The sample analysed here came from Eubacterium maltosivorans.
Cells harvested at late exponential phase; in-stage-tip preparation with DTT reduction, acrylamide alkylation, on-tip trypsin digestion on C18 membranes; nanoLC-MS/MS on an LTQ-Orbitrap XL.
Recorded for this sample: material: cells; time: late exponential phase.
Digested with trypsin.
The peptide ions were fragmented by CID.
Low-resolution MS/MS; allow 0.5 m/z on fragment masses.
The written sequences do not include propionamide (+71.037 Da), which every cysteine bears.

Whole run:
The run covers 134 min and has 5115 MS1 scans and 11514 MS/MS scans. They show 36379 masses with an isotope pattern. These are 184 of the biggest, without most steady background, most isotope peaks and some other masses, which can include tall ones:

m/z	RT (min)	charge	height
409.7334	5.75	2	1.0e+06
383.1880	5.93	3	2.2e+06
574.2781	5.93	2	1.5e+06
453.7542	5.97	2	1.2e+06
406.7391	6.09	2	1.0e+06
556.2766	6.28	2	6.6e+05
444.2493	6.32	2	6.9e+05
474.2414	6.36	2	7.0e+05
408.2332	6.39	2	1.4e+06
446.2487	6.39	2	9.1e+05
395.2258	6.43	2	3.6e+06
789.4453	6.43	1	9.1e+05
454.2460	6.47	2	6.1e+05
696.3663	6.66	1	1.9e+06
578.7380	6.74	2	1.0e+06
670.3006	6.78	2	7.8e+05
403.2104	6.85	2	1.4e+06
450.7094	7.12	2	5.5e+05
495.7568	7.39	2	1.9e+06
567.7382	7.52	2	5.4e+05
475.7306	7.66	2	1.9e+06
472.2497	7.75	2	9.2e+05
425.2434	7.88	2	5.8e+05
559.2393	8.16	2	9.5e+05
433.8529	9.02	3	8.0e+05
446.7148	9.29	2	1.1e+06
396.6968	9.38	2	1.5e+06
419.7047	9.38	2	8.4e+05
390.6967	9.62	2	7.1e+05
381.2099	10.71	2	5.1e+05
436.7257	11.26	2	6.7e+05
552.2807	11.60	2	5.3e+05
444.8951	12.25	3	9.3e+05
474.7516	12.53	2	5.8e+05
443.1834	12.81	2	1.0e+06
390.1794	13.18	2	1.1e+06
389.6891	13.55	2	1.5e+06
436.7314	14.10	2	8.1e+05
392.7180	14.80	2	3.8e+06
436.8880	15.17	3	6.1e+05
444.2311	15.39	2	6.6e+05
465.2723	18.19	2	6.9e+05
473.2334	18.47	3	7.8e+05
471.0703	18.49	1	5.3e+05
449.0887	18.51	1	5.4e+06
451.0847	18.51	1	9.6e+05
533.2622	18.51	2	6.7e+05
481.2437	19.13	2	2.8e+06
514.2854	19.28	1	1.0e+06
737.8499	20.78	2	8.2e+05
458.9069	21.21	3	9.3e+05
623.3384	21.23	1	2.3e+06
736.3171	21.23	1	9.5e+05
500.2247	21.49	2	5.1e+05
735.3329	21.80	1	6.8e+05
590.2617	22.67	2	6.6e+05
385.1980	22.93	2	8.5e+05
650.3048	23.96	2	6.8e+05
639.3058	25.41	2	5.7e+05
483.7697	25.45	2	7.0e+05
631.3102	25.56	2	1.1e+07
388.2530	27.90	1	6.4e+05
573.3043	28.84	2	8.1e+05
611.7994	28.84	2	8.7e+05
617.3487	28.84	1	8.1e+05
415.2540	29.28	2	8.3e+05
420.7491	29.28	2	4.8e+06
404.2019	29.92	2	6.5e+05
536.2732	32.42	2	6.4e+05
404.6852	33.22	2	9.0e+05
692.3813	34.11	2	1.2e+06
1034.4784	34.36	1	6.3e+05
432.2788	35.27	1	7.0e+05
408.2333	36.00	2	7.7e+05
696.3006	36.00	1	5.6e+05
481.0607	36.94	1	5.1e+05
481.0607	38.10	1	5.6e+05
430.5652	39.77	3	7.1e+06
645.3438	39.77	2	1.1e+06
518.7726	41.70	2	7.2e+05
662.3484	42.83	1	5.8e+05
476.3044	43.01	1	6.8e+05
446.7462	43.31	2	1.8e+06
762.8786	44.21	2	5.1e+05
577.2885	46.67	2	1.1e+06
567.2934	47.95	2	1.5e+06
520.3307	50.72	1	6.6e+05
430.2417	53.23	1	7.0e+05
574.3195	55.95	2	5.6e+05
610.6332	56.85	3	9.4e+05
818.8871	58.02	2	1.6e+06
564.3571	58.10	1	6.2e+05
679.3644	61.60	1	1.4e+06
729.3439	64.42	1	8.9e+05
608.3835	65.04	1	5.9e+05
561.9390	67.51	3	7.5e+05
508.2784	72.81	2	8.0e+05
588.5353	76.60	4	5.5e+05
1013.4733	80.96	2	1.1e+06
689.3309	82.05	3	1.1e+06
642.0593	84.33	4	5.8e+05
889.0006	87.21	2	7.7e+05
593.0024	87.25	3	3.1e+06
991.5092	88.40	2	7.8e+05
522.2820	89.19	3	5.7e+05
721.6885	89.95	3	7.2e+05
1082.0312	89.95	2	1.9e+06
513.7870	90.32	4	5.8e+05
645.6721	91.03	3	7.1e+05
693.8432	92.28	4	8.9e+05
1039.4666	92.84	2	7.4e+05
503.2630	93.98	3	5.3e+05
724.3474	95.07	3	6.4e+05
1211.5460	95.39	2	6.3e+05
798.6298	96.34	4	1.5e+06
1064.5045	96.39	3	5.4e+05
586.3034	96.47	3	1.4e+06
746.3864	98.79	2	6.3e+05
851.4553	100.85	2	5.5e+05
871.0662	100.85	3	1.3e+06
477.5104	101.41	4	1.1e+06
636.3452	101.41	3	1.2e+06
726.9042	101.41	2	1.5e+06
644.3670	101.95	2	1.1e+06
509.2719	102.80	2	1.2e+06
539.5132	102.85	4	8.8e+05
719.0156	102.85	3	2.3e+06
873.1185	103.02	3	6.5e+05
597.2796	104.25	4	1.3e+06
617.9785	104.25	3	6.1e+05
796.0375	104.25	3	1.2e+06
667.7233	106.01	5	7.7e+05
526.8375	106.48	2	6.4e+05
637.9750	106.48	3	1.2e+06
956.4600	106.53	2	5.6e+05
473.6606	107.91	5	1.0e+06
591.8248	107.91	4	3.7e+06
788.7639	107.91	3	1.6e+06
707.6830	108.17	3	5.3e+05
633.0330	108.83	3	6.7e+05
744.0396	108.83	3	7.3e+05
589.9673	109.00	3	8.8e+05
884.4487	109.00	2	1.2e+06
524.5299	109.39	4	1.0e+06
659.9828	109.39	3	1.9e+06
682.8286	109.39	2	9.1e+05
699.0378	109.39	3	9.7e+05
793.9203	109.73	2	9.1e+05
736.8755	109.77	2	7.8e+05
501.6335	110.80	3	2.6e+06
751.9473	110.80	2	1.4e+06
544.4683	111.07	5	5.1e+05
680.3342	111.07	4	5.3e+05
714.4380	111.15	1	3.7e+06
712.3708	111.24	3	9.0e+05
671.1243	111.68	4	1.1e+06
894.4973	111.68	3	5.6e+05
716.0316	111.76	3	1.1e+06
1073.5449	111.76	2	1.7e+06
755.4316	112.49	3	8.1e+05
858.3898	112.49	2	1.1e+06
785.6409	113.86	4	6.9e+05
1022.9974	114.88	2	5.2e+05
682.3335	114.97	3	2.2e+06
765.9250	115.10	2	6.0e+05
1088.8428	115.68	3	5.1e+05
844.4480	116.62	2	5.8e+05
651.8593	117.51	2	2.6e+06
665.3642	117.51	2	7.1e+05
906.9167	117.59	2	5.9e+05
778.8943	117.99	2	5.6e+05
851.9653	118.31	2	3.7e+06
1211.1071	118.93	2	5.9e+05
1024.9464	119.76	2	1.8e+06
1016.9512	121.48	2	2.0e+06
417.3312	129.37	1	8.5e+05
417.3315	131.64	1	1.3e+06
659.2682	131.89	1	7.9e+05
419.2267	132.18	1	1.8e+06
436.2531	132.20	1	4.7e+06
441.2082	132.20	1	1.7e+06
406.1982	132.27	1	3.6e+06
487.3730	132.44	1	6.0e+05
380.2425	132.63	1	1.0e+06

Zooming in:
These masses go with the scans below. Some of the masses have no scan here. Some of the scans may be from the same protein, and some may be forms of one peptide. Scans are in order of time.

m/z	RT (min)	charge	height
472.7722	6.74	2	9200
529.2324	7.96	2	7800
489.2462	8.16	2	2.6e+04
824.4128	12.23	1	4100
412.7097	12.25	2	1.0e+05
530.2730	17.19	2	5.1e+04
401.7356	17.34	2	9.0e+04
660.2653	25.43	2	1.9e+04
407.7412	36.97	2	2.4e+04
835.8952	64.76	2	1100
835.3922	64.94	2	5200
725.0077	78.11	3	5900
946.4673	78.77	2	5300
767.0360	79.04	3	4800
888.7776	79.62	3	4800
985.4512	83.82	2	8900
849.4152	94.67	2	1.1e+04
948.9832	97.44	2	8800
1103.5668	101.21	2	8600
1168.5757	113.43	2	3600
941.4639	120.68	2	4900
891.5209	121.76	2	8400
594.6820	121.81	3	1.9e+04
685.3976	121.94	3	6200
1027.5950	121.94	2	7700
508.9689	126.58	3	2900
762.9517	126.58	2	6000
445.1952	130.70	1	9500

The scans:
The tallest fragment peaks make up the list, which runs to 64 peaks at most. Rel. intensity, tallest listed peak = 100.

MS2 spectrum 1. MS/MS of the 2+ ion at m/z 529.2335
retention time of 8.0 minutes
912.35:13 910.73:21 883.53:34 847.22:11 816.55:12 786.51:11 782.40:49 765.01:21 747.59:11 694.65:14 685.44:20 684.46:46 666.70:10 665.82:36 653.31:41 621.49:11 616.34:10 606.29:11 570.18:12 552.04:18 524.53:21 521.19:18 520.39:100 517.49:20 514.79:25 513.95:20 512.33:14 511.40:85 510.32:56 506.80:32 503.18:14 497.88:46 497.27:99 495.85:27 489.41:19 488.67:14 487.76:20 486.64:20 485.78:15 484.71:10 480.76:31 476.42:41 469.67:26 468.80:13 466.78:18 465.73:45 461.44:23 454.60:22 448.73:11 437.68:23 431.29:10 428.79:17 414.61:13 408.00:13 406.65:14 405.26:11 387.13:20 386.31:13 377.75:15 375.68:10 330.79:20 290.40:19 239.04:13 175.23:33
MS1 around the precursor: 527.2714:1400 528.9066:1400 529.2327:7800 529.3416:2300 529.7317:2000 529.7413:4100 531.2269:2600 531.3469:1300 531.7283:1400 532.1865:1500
Peptide matches: {"M[Oxidation]KEESFDR": 0.99}
From: 3-oxoacyl-[acyl-carrier-protein] reductase (fabG, A0A4P9C3S2)
Annotated peaks: y1 175.23, y2 290.40, b3 405.26, prec-H2O²⁺ 520.39, y4 524.53, b5 621.49, y5 653.31, y6 782.40, b7 883.53, y7 910.73

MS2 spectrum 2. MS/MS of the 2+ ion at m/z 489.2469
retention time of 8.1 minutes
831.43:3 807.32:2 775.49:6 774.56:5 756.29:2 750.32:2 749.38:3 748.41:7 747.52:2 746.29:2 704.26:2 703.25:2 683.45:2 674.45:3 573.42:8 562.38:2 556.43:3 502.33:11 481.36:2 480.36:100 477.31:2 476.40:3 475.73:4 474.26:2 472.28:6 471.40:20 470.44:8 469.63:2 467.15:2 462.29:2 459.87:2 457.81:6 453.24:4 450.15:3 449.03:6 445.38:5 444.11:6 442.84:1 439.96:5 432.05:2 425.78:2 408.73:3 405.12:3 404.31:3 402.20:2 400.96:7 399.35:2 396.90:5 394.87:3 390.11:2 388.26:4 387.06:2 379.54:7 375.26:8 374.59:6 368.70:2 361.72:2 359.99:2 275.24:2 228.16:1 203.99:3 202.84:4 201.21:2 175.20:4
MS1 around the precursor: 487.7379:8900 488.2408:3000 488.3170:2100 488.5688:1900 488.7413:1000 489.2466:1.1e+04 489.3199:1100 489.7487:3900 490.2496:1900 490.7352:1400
Peptide matches: {"SDTTAGGIAGK": 0.99}
From: GLUG domain-containing protein (CPZ25_003230, A0A4P9C4W1)
Annotated peaks: a2 175.20, y3 275.24, y5 445.38, b5 476.40, prec-H2O²⁺ 480.36, y6 502.33, y7-NH3 556.43, y7 573.42, y8 674.45, b9 774.56, y9 775.49, b10 831.43

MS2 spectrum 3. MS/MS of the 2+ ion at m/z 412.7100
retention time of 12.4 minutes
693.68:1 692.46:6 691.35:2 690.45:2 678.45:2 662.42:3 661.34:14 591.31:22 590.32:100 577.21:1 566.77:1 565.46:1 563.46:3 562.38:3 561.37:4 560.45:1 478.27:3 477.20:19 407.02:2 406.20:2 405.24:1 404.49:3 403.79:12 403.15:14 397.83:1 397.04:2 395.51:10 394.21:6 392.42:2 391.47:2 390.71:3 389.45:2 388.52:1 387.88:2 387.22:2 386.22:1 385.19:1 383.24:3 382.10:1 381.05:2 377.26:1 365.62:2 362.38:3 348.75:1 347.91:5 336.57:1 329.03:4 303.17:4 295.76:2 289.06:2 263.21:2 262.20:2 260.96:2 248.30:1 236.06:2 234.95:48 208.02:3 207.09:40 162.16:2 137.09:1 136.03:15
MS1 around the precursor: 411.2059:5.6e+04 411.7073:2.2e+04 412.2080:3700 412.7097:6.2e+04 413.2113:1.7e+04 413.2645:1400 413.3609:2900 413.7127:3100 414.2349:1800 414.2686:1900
Peptide matches: {"YAIDNTK": 0.99}
From: dTDP-glucose 4,6-dehydratase (rfbB, A0A4P9C7T4)
Annotated peaks: a2 207.09, b2 234.95, y3 362.38, prec-H2O²⁺ 403.79, y4 477.20, y4+i 478.27, y5 590.32, y5+i 591.31, y6 661.34, y6+i 662.42

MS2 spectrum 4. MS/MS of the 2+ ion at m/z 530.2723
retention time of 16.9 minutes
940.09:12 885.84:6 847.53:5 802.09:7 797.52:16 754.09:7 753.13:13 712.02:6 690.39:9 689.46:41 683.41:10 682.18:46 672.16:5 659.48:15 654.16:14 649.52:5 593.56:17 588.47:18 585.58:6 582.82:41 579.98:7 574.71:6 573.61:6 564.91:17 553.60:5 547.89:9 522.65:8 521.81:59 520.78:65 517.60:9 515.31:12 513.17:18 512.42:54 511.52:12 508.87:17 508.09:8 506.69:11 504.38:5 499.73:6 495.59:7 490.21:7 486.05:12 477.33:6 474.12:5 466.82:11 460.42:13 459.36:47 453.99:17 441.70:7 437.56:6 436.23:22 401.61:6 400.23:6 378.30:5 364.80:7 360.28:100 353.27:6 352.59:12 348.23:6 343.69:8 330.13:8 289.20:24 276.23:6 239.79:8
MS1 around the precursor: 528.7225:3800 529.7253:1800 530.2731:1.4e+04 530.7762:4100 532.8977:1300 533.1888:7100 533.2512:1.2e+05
Peptide matches: {"EQITEVANR": 0.99}
From: 3-deoxy-7-phosphoheptulonate synthase (aroF, A0A4V1GMA9)
Annotated peaks: y2 289.20, b3-H2O 353.27, y3 360.28, y4 459.36, y4+i 460.42, prec-H2O²⁺ 520.78, y5 588.47, y6 689.46, y6+i 690.39

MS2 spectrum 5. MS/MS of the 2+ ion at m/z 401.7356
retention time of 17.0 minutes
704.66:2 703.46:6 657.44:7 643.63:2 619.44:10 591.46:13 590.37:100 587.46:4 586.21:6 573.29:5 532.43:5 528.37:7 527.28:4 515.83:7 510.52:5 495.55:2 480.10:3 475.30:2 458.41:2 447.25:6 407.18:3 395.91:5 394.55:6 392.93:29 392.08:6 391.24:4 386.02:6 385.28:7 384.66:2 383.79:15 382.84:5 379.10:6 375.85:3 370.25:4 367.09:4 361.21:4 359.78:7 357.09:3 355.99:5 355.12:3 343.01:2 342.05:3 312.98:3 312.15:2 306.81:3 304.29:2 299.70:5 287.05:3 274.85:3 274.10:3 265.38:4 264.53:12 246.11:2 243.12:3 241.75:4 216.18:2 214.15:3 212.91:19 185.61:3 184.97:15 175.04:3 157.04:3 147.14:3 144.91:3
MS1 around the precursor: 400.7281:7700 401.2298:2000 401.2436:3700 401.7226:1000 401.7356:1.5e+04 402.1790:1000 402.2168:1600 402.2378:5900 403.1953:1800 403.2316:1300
Peptide matches: {"VIDTNLK": 0.55}
Annotated peaks: y1 147.14, a2 184.97, b2 212.91, prec-H2O²⁺ 392.93, y4 475.30, y5 590.37, y5+i 591.46, y6 703.46

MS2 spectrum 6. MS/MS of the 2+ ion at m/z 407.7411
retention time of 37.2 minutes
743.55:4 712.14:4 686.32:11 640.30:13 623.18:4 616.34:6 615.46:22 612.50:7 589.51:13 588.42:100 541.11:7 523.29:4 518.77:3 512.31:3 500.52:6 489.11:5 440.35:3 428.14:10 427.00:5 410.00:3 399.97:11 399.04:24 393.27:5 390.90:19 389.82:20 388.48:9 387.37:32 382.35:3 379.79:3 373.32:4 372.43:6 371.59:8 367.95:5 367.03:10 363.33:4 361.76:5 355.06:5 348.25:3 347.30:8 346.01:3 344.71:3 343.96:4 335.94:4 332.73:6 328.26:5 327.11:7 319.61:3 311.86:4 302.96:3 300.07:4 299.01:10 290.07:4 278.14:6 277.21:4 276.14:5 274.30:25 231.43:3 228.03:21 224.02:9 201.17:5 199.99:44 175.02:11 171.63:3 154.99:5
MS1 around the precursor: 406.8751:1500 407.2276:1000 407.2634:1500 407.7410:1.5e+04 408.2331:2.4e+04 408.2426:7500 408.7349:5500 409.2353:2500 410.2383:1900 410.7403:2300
Peptide matches: {"AGADLLVR": 0.99}
From: dTDP-glucose 4,6-dehydratase (rfbB, A0A4P9C7T4)
Annotated peaks: y1 175.02, b3 199.99, y2 274.30, y3 387.37, y3+i 388.48, b5 428.14, b6-H2O 523.29, y5 615.46, y5+i 616.34, b7 640.30, y6 686.32

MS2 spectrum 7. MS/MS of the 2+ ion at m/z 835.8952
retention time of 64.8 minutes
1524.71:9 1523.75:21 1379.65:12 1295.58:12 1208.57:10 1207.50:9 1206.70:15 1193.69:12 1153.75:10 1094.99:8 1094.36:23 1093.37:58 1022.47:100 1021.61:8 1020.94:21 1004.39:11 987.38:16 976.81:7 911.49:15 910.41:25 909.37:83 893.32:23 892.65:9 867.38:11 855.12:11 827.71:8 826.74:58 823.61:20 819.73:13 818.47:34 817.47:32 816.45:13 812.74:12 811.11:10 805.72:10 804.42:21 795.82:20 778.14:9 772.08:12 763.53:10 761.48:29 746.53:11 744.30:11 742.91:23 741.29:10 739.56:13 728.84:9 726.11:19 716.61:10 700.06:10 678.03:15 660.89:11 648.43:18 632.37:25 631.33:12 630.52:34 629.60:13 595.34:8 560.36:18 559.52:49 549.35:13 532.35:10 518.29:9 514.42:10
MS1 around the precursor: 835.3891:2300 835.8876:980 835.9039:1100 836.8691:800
Peptide matches: {"EGYNIAINYNGNAEK with an M+1 precursor": 0.99}
From: 3-oxoacyl-[acyl-carrier-protein] reductase (fabG, A0A4P9C3S2)
Annotated peaks: y5 518.29, a5 549.35, b5-H2O 559.52, b6-H2O 630.52, y6 632.37, b6 648.43, y12²⁺ 660.89, b7 761.48, prec-H2O²⁺ 826.74, y8 909.37, y8+i 910.41, b9-NH3 1021.61, y9 1022.47, y10 1093.37, y10+i 1094.36, y11 1206.70, y11+i 1207.50, b14 1523.75, b14+i 1524.71

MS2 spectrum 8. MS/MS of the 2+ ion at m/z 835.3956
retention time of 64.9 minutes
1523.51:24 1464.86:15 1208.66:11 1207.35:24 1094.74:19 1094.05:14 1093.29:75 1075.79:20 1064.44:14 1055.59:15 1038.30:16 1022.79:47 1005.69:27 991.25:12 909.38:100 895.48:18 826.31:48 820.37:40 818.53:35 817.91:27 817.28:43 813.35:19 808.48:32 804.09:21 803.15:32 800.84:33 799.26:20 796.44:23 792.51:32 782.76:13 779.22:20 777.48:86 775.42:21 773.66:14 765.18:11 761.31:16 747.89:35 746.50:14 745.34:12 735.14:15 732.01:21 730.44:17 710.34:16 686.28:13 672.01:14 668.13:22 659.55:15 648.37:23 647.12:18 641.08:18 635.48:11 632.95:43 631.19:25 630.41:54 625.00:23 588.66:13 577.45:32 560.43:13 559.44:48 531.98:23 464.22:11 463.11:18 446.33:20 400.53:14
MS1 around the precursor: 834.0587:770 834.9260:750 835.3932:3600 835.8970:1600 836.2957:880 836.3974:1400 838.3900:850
Peptide matches: {"EGYNIAINYNGNAEK": 0.85}
From: 3-oxoacyl-[acyl-carrier-protein] reductase (fabG, A0A4P9C3S2)
Annotated peaks: b4-H2O or y8-H2O²⁺ 446.33, b5 577.45, b6-H2O 630.41, b6 648.37, b7 761.31, prec-H2O²⁺ 826.31, y8 909.38, y9 1022.79, b9 1038.30, y10 1093.29, b14 1523.51

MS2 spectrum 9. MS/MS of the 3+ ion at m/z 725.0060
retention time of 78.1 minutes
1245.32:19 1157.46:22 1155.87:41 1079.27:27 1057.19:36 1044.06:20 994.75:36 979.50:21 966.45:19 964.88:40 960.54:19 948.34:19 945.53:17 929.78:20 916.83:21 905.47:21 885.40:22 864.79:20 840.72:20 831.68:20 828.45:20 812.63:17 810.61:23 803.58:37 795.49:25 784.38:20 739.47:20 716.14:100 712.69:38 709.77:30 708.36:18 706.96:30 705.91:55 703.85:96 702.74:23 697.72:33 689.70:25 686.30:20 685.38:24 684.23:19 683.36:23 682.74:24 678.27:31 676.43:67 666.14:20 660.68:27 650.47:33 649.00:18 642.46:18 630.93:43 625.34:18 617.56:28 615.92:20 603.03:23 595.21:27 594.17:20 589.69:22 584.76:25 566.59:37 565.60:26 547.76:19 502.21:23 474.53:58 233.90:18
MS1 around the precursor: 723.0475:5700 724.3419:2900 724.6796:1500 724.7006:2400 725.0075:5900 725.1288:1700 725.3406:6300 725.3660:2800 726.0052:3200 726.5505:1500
Peptide matches: {"TGMFTETTPIQPNSPYSSSK": 0.60}
From: dTDP-glucose 4,6-dehydratase (rfbB, A0A4P9C7T4), if the peptide is right
Annotated peaks: y2 233.90, y10²⁺ 547.76, y13²⁺ 703.85, b13²⁺ 709.77, b9-H2O or y9-H2O 948.34, y9 or b9 966.45

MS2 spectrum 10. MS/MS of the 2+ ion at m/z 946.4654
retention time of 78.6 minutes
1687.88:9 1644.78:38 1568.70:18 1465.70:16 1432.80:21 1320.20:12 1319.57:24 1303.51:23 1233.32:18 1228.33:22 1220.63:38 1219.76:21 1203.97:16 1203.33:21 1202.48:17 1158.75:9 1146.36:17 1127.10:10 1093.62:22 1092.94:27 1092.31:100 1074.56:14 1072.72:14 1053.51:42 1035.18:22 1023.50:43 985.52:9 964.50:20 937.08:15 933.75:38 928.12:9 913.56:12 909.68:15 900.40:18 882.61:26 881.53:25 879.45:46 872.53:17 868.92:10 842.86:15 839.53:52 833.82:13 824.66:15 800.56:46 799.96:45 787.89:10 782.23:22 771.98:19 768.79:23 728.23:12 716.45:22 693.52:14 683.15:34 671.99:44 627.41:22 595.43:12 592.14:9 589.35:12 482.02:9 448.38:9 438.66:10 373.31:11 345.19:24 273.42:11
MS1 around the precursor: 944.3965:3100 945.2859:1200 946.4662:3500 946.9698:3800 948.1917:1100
Peptide matches: {"AAGDEEVQGPVTDYIVTK": 0.90}
From: GLUG domain-containing protein (CPZ25_003230, A0A4P9C4W1)
Annotated peaks: b7 671.99, b8-H2O 782.23, b8 800.56, y7 839.53, b11 1053.51, y10-H2O 1074.56, y10 1092.31, y11 1220.63, y12 1319.57, b16 1644.78

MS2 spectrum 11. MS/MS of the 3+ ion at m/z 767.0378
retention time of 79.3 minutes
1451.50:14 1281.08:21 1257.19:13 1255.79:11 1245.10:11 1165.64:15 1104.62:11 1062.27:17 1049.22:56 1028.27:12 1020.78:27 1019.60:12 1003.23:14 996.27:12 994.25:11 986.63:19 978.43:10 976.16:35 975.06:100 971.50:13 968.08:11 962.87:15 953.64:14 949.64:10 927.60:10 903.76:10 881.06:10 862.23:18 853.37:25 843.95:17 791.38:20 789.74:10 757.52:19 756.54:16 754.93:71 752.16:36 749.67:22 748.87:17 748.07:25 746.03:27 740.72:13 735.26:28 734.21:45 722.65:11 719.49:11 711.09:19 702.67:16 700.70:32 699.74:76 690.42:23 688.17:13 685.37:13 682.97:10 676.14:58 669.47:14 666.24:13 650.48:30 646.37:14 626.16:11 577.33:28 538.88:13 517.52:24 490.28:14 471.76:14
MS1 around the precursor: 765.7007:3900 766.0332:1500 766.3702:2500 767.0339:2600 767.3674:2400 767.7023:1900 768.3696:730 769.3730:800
Peptide matches: {"LSKNQYN[Deamidated]GIDTDASTISDDLK": 0.50, "LSKN[Deamidated]QYNGIDTDASTISDDLK": 0.20, "LSKNQ[Deamidated]YNGIDTDASTISDDLK": 0.15}
From: dTDP-glucose 4,6-dehydratase (rfbB, A0A4P9C7T4)
Annotated peaks for the leading candidate: y4 490.28, y5 577.33, b12²⁺ 676.14, y6 690.42, b6 734.21, b6+i 735.26, b14-H2O²⁺ 746.03, b14²⁺ 754.93, y7 791.38, b16²⁺ 862.23, y9 949.64, b18²⁺ 962.87, b9 1019.60, b19²⁺ 1020.78, y11 1165.64

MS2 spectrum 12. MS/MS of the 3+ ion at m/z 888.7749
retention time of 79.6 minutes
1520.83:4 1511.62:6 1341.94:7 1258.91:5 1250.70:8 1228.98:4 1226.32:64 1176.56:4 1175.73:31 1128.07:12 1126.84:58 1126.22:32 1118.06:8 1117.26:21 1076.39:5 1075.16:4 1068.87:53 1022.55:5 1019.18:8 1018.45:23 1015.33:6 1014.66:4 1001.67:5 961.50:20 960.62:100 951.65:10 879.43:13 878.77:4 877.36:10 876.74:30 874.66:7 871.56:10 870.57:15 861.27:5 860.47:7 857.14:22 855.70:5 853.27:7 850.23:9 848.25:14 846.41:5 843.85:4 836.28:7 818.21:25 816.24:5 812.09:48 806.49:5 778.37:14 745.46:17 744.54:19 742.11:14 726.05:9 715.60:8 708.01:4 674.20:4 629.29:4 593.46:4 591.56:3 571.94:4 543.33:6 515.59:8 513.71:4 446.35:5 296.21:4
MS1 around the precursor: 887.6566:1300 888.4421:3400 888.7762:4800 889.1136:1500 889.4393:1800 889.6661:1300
Peptide matches: {"VLTVDTDPQGNTSSGFGINKNELEK with an M+1 precursor": 0.70, "VLTVDTDPQGN[Deamidated]TSSGFGINKNELEK": 0.10}
From: Sporulation initiation inhibitor protein Soj (CPZ25_013205, A0A4P9CBX3), if the peptide is right
Annotated peaks for the leading candidate: b3-H2O 296.21, b6 629.29, b7 744.54, y22-H2O³⁺ or y22-NH3³⁺ 778.37, y16²⁺ 848.25, y7 874.66, y18-H2O²⁺ or b9-H2O 951.65, y18²⁺ 960.62, y19²⁺ 1018.45, y20²⁺ 1068.87, y21-H2O²⁺ 1117.26, y21²⁺ 1126.22, y22²⁺ 1175.73, y23²⁺ 1226.32

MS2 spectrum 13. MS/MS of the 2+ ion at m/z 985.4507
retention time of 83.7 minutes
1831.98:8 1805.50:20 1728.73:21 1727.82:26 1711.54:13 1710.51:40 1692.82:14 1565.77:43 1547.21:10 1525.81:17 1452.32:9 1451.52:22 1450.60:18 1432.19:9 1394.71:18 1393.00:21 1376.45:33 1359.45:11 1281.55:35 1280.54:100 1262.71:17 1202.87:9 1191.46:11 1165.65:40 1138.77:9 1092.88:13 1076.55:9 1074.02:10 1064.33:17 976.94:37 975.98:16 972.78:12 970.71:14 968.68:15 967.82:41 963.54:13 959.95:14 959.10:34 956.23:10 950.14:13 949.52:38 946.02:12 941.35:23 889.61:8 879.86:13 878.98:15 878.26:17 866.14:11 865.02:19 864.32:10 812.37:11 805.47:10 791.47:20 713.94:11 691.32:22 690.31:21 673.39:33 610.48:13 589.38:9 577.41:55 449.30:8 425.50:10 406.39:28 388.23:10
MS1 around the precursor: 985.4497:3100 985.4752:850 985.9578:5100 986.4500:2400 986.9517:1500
Peptide matches: {"NQYNGIDTDASTISDDLK": 0.99}
From: dTDP-glucose 4,6-dehydratase (rfbB, A0A4P9C7T4)
Annotated peaks: b3-H2O 388.23, b3 406.39, y5 or b5 577.41, b6-NH3 or y6-NH3 673.39, b6 or y6 690.31, y7 791.47, b7 805.47, y8 or a8 878.26, y9 949.52, prec-H2O²⁺ 976.94, y10 1064.33, y11 1165.65, b12-H2O or y12-H2O 1262.71, y12 or b12 1280.54, y14 1450.60, b16-H2O 1692.82, b16 1710.51, b16+i 1711.54, y16 1727.82, y16+i 1728.73

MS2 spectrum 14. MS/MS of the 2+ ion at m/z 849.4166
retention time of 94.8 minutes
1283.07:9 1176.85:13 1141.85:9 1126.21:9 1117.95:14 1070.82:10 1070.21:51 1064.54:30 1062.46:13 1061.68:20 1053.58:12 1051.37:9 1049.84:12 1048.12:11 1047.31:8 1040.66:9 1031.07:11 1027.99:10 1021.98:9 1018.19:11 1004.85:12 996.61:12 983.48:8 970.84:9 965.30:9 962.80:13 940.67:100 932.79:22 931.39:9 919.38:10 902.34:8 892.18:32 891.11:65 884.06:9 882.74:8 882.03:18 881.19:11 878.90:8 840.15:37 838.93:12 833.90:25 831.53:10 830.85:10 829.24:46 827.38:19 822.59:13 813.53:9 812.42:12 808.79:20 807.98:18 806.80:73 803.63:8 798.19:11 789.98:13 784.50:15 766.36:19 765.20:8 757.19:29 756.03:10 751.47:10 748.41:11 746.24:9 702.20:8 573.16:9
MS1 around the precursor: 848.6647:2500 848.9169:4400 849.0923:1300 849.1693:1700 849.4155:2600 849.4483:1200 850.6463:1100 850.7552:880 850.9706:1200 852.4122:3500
Peptide matches: unknown

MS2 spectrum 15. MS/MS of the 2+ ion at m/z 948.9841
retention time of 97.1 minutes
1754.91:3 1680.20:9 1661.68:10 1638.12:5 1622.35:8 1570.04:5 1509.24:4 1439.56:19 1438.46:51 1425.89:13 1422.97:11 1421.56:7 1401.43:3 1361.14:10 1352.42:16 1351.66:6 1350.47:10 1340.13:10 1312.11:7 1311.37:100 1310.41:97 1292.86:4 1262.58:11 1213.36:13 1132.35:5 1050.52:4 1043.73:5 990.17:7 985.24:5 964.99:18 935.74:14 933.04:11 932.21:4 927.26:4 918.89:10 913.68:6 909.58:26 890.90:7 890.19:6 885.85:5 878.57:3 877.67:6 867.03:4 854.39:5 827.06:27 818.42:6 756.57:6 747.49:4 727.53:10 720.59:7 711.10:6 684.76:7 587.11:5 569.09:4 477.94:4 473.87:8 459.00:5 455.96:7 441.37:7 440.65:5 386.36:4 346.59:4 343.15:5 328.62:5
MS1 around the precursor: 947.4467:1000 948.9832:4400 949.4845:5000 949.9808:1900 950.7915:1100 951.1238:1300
Peptide matches: {"MITIQPYDSTSISAIEK": 0.99}
From: Ribosome-recycling factor (frr, A0A2A5TA57)
Annotated peaks: b4 459.00, b5-H2O 569.09, b5 587.11, y15²⁺ 827.06, b10-H2O 1132.35, y11 1213.36, y12 1310.41, y12+i 1311.37, b12 1350.47, b12+i 1351.66, y13-NH3 1421.56, y13 1438.46, y13+i 1439.56

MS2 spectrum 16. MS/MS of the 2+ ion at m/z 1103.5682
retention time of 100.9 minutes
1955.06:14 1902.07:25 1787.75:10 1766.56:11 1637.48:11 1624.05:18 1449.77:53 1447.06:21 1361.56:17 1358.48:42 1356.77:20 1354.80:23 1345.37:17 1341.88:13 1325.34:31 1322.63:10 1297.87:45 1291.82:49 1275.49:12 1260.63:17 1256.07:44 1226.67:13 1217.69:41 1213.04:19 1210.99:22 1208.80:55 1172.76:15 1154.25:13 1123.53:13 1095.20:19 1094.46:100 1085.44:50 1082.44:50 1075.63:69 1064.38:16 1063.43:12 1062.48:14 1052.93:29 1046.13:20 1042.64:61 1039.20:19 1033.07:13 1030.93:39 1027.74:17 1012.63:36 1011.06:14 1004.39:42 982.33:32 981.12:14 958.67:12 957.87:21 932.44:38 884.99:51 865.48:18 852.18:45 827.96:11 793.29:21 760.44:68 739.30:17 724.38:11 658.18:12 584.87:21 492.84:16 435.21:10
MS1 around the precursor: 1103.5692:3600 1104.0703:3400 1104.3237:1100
Peptide matches: {"IINMASVVGIGGNAGQANYAASK": 0.90}
From: 3-oxoacyl-[acyl-carrier-protein] reductase (fabG, A0A4P9C3S2)
Annotated peaks: y7 724.38, y13 1208.80, b13 1226.67, b14 1297.87, b15 1354.80, b20 1902.07, b21-H2O 1955.06

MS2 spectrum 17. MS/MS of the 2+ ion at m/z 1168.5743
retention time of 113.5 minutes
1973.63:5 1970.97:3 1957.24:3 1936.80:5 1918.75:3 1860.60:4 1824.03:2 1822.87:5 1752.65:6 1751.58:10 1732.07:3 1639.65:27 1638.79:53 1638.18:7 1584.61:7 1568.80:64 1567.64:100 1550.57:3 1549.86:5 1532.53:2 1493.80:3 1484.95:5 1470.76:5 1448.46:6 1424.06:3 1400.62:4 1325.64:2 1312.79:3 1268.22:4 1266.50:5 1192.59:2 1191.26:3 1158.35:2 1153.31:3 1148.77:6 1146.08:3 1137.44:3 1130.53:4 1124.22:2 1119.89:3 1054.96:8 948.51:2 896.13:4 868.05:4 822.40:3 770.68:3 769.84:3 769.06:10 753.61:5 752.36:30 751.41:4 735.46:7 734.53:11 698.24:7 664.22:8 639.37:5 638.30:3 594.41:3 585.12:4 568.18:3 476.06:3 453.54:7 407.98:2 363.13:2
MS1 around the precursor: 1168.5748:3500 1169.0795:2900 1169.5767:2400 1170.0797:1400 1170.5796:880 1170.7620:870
Peptide matches: {"NITANAIAPGFIESDMSGALSEK": 0.99}
From: 3-oxoacyl-[acyl-carrier-protein] reductase (fabG, A0A4P9C3S2)
Annotated peaks: y3 363.13, y4 476.06, b6-NH3 568.18, b6 585.12, b7 698.24, b8-H2O 751.41, b8-NH3 752.36, b8 769.06, y8 822.40, y21²⁺ 1054.96, y11 1153.31, y12 1266.50, y15-NH3 1550.57, y15 1567.64, y15+i 1568.80, y16 1638.79, y16+i 1639.65, y17 1751.58, y17+i 1752.65, y18 1822.87, y18+i 1824.03, b19 1860.60, y19-H2O 1918.75, y19 1936.80

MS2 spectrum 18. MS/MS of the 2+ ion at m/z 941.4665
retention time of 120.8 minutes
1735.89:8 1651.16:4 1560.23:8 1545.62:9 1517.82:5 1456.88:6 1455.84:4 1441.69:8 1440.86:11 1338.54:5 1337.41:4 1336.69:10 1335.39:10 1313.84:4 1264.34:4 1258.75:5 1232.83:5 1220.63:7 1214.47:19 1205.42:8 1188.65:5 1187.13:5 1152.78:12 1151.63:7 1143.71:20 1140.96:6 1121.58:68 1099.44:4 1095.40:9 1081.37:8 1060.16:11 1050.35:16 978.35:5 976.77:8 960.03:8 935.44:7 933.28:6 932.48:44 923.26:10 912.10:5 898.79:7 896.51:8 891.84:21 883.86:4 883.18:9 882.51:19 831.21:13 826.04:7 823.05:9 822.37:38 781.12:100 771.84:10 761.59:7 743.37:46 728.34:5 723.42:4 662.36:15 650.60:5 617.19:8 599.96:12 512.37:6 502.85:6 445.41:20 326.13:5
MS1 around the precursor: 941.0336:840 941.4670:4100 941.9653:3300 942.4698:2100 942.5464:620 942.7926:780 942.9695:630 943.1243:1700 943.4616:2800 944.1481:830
Peptide matches: {"YGTPQDVADLTAFLAGDK": 0.99}
From: 3-oxoacyl-[acyl-carrier-protein] reductase (fabG, A0A4P9C3S2)
Annotated peaks: b6 662.36, b7-H2O 743.37, y15-H2O²⁺ 771.84, y15²⁺ 781.12, y8 822.37, y16²⁺ 831.21, prec-H2O²⁺ 932.48, y9 935.44, y10 1050.35, b10 1060.16, y11 1121.58, b12-H2O 1214.47, y12 1220.63, y13 1335.39, b15-H2O 1545.62, b17 1735.89

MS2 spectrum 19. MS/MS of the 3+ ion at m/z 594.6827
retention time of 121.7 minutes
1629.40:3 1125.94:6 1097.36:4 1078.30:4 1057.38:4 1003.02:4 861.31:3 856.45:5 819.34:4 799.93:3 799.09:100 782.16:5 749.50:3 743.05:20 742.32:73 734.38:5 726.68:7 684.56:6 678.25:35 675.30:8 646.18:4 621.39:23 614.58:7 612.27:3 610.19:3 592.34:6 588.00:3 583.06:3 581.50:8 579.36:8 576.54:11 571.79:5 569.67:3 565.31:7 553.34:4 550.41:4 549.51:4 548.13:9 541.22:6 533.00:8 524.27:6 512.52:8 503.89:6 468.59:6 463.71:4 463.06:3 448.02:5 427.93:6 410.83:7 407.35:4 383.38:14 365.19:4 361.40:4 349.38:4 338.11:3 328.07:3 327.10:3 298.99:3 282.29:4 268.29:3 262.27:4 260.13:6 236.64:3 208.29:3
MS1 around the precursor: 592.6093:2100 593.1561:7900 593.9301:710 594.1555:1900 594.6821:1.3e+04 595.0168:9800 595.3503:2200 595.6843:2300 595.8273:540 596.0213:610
Peptide matches: {"ANIEIVDLIIANVKEK": 0.90}
From: dTDP-glucose 4,6-dehydratase (rfbB, A0A4P9C7T4)
Annotated peaks: b5-NH3 524.27, b5 541.22, b10²⁺ 548.13, y10²⁺ 571.79, y11²⁺ 621.39, y12²⁺ 678.25, y13²⁺ 742.32, y14²⁺ 799.09

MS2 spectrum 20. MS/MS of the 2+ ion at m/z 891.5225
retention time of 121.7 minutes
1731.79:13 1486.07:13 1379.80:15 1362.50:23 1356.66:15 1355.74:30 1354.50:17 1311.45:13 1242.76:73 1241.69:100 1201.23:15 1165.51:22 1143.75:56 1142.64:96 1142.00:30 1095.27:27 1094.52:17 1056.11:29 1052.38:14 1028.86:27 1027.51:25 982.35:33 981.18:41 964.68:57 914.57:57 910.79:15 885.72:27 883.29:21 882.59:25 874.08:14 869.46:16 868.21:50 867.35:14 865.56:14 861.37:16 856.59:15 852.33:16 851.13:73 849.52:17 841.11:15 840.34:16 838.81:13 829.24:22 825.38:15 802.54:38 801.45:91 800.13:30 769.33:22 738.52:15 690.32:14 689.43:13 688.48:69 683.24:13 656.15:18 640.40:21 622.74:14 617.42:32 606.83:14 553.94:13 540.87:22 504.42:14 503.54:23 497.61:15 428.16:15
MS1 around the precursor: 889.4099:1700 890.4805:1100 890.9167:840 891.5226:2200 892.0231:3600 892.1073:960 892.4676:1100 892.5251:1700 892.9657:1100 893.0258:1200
Peptide matches: {"ANIEIVDLIIANVKEK": 0.99}
From: dTDP-glucose 4,6-dehydratase (rfbB, A0A4P9C7T4)
Annotated peaks: b4 428.16, y5 617.42, b6 640.40, y6 688.48, y6+i 689.43, b7-NH3 738.52, y7 801.45, y7+i 802.54, b8 868.21, prec-H2O²⁺ 882.59, prec-NH3²⁺ 883.29, y8 914.57, y9 1027.51, b10 1094.52, y10 1142.64, y10+i 1143.75, b11 1165.51, y11 1241.69, y11+i 1242.76

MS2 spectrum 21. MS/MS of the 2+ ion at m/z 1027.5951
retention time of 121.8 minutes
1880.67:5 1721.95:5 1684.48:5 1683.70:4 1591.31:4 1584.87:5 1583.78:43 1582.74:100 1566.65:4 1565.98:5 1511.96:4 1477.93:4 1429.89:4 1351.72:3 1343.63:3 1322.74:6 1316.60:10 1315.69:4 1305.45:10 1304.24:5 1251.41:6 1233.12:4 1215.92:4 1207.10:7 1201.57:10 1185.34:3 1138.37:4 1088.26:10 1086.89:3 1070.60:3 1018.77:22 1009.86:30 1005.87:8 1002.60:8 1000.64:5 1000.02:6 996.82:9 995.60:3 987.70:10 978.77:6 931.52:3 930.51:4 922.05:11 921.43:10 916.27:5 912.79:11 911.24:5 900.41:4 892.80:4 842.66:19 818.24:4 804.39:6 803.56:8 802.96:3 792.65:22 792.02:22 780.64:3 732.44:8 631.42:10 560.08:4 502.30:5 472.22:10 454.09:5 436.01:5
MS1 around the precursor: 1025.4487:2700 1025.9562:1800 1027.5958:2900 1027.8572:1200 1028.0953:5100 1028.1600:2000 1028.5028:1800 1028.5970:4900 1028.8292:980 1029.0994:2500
Peptide matches: {"VIGTTPGLNLTAIATALNVSK": 0.99}
From: HTH marR-type domain-containing protein (CPZ25_016535, A0A4P9CB43)
Annotated peaks: b5-H2O 454.09, b5 472.22, y6 631.42, y7 732.44, y16²⁺ 792.02, y8 803.56, y17²⁺ 842.66, y19²⁺ 921.43, y10 987.70, prec-H2O²⁺ 1018.77, y11-H2O 1070.60, y12 1201.57, y13 1315.69, b14 1322.74, b16-NH3 1477.93, y16-NH3 1565.98, y16 1582.74, y16+i 1583.78, b18 1721.95

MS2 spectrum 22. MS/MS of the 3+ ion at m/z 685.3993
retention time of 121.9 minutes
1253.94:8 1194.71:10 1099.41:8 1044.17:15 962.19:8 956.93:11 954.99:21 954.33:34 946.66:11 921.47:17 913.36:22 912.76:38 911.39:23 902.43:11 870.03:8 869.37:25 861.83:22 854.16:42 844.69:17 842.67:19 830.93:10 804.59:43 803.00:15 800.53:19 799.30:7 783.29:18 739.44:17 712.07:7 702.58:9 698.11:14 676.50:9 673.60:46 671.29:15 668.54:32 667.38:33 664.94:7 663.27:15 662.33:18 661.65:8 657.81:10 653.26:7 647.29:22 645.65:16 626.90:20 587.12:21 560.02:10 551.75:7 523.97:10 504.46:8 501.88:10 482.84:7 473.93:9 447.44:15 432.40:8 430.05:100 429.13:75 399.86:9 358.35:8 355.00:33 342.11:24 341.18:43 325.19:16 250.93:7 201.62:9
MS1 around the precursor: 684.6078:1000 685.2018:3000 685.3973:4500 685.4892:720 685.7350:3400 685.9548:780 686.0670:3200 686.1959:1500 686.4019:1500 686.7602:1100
Peptide matches: {"VIGTTPGLNLTAIATALNVSK": 0.90}
From: HTH marR-type domain-containing protein (CPZ25_016535, A0A4P9CB43)
Annotated peaks: y4 447.44, b14²⁺ 662.33, b8 739.44, b17²⁺ 804.59, y17²⁺ 842.67, b18²⁺ 861.83, b19²⁺ 911.39, y19-H2O²⁺ 912.76, y19²⁺ 921.47, b20²⁺ 954.33

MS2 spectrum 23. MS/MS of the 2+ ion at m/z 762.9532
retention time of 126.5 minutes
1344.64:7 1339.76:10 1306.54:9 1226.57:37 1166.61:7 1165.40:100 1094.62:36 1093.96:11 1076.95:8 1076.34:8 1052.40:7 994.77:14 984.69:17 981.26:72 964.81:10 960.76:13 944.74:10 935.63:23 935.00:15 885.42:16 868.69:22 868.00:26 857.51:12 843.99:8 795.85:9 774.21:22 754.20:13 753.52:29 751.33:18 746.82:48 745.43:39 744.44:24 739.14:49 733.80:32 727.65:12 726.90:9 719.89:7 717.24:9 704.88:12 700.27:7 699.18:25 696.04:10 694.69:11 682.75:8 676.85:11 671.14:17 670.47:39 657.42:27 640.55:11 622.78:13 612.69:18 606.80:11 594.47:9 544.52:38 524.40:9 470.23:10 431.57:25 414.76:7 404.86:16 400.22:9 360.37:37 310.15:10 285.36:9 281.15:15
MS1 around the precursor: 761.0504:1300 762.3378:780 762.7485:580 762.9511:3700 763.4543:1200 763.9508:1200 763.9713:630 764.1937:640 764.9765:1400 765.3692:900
Relative to scan 20, the neutral mass is about 257.14 Da lighter. Recurring here: that scan's b10. Shifted by that mass: scan 20's y5 to 360.37 (y3 here), y7 to 544.52 (y5 here), y8 to 657.42 (y6 here), y10 to 885.42 (y8 here), y11 to 984.69 (y9 here).
Peptide matches: {"ANIEIVDLIIANVK": 0.99}
From: dTDP-glucose 4,6-dehydratase (rfbB, A0A4P9C7T4)
Annotated peaks: b3-H2O 281.15, y3 360.37, a4 400.22, b5-NH3 524.40, y5 544.52, y6 657.42, y12²⁺ 670.47, y13²⁺ 727.65, prec-H2O²⁺ 754.20, y8 885.42, y9 984.69, b10 1094.62, y11 1226.57, y12 1339.76

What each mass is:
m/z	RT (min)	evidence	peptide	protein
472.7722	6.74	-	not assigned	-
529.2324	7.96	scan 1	M[Oxidation]KEESFDR	fabG
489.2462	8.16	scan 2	SDTTAGGIAGK	GLUG domain-containing protein (A0A4P9C4W1)
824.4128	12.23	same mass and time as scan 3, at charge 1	YAIDNTK	rfbB
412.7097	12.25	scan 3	YAIDNTK	rfbB
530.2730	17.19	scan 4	EQITEVANR	aroF
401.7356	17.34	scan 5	VIDTNLK (uncertain)	-
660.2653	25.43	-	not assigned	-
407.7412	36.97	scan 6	AGADLLVR	rfbB
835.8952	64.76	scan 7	EGYNIAINYNGNAEK with an M+1 precursor	fabG
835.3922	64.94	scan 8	EGYNIAINYNGNAEK	fabG
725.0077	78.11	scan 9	TGMFTETTPIQPNSPYSSSK (uncertain)	rfbB, if the peptide is right
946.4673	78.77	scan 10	AAGDEEVQGPVTDYIVTK	GLUG domain-containing protein (A0A4P9C4W1)
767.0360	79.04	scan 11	LSKNQYN[Deamidated]GIDTDASTISDDLK (site uncertain)	rfbB
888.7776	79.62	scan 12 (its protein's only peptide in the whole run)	VLTVDTDPQGNTSSGFGINKNELEK with an M+1 precursor (uncertain)	Sporulation initiation inhibitor protein Soj (A0A4P9CBX3), if the peptide is right (rests on one peptide)
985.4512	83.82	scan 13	NQYNGIDTDASTISDDLK	rfbB
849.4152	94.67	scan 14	not assigned	-
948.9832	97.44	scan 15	MITIQPYDSTSISAIEK	frr
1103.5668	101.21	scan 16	IINMASVVGIGGNAGQANYAASK	fabG
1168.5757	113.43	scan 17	NITANAIAPGFIESDMSGALSEK	fabG
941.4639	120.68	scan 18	YGTPQDVADLTAFLAGDK	fabG
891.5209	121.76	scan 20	ANIEIVDLIIANVKEK	rfbB
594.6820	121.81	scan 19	ANIEIVDLIIANVKEK	rfbB
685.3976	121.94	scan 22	VIGTTPGLNLTAIATALNVSK	HTH marR-type domain-containing protein (A0A4P9CB43)
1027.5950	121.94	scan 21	VIGTTPGLNLTAIATALNVSK	HTH marR-type domain-containing protein (A0A4P9CB43)
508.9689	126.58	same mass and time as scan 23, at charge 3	ANIEIVDLIIANVK	rfbB
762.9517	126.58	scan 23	ANIEIVDLIIANVK	rfbB
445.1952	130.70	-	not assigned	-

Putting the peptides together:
- Scans 1, 7, 8, 16, 17 and 18: 5 peptides of 3-oxoacyl-[acyl-carrier-protein] reductase (fabG, A0A4P9C3S2). These scans cover residues 28-42, 102-109, 137-159, 177-199 and 213-230 of its 247 residues.
- Scans 2 and 10: 2 peptides of GLUG domain-containing protein (CPZ25_003230, A0A4P9C4W1). These scans cover residues 29-46 and 843-853 of its 1164 residues.
- Scans 3, 6, 11, 13, 19, 20 and 23: 6 peptides of dTDP-glucose 4,6-dehydratase (rfbB, A0A4P9C7T4). These scans cover residues 170-177, 263-299 and 312-318 of its 368 residues. Scan 9 may belong here too.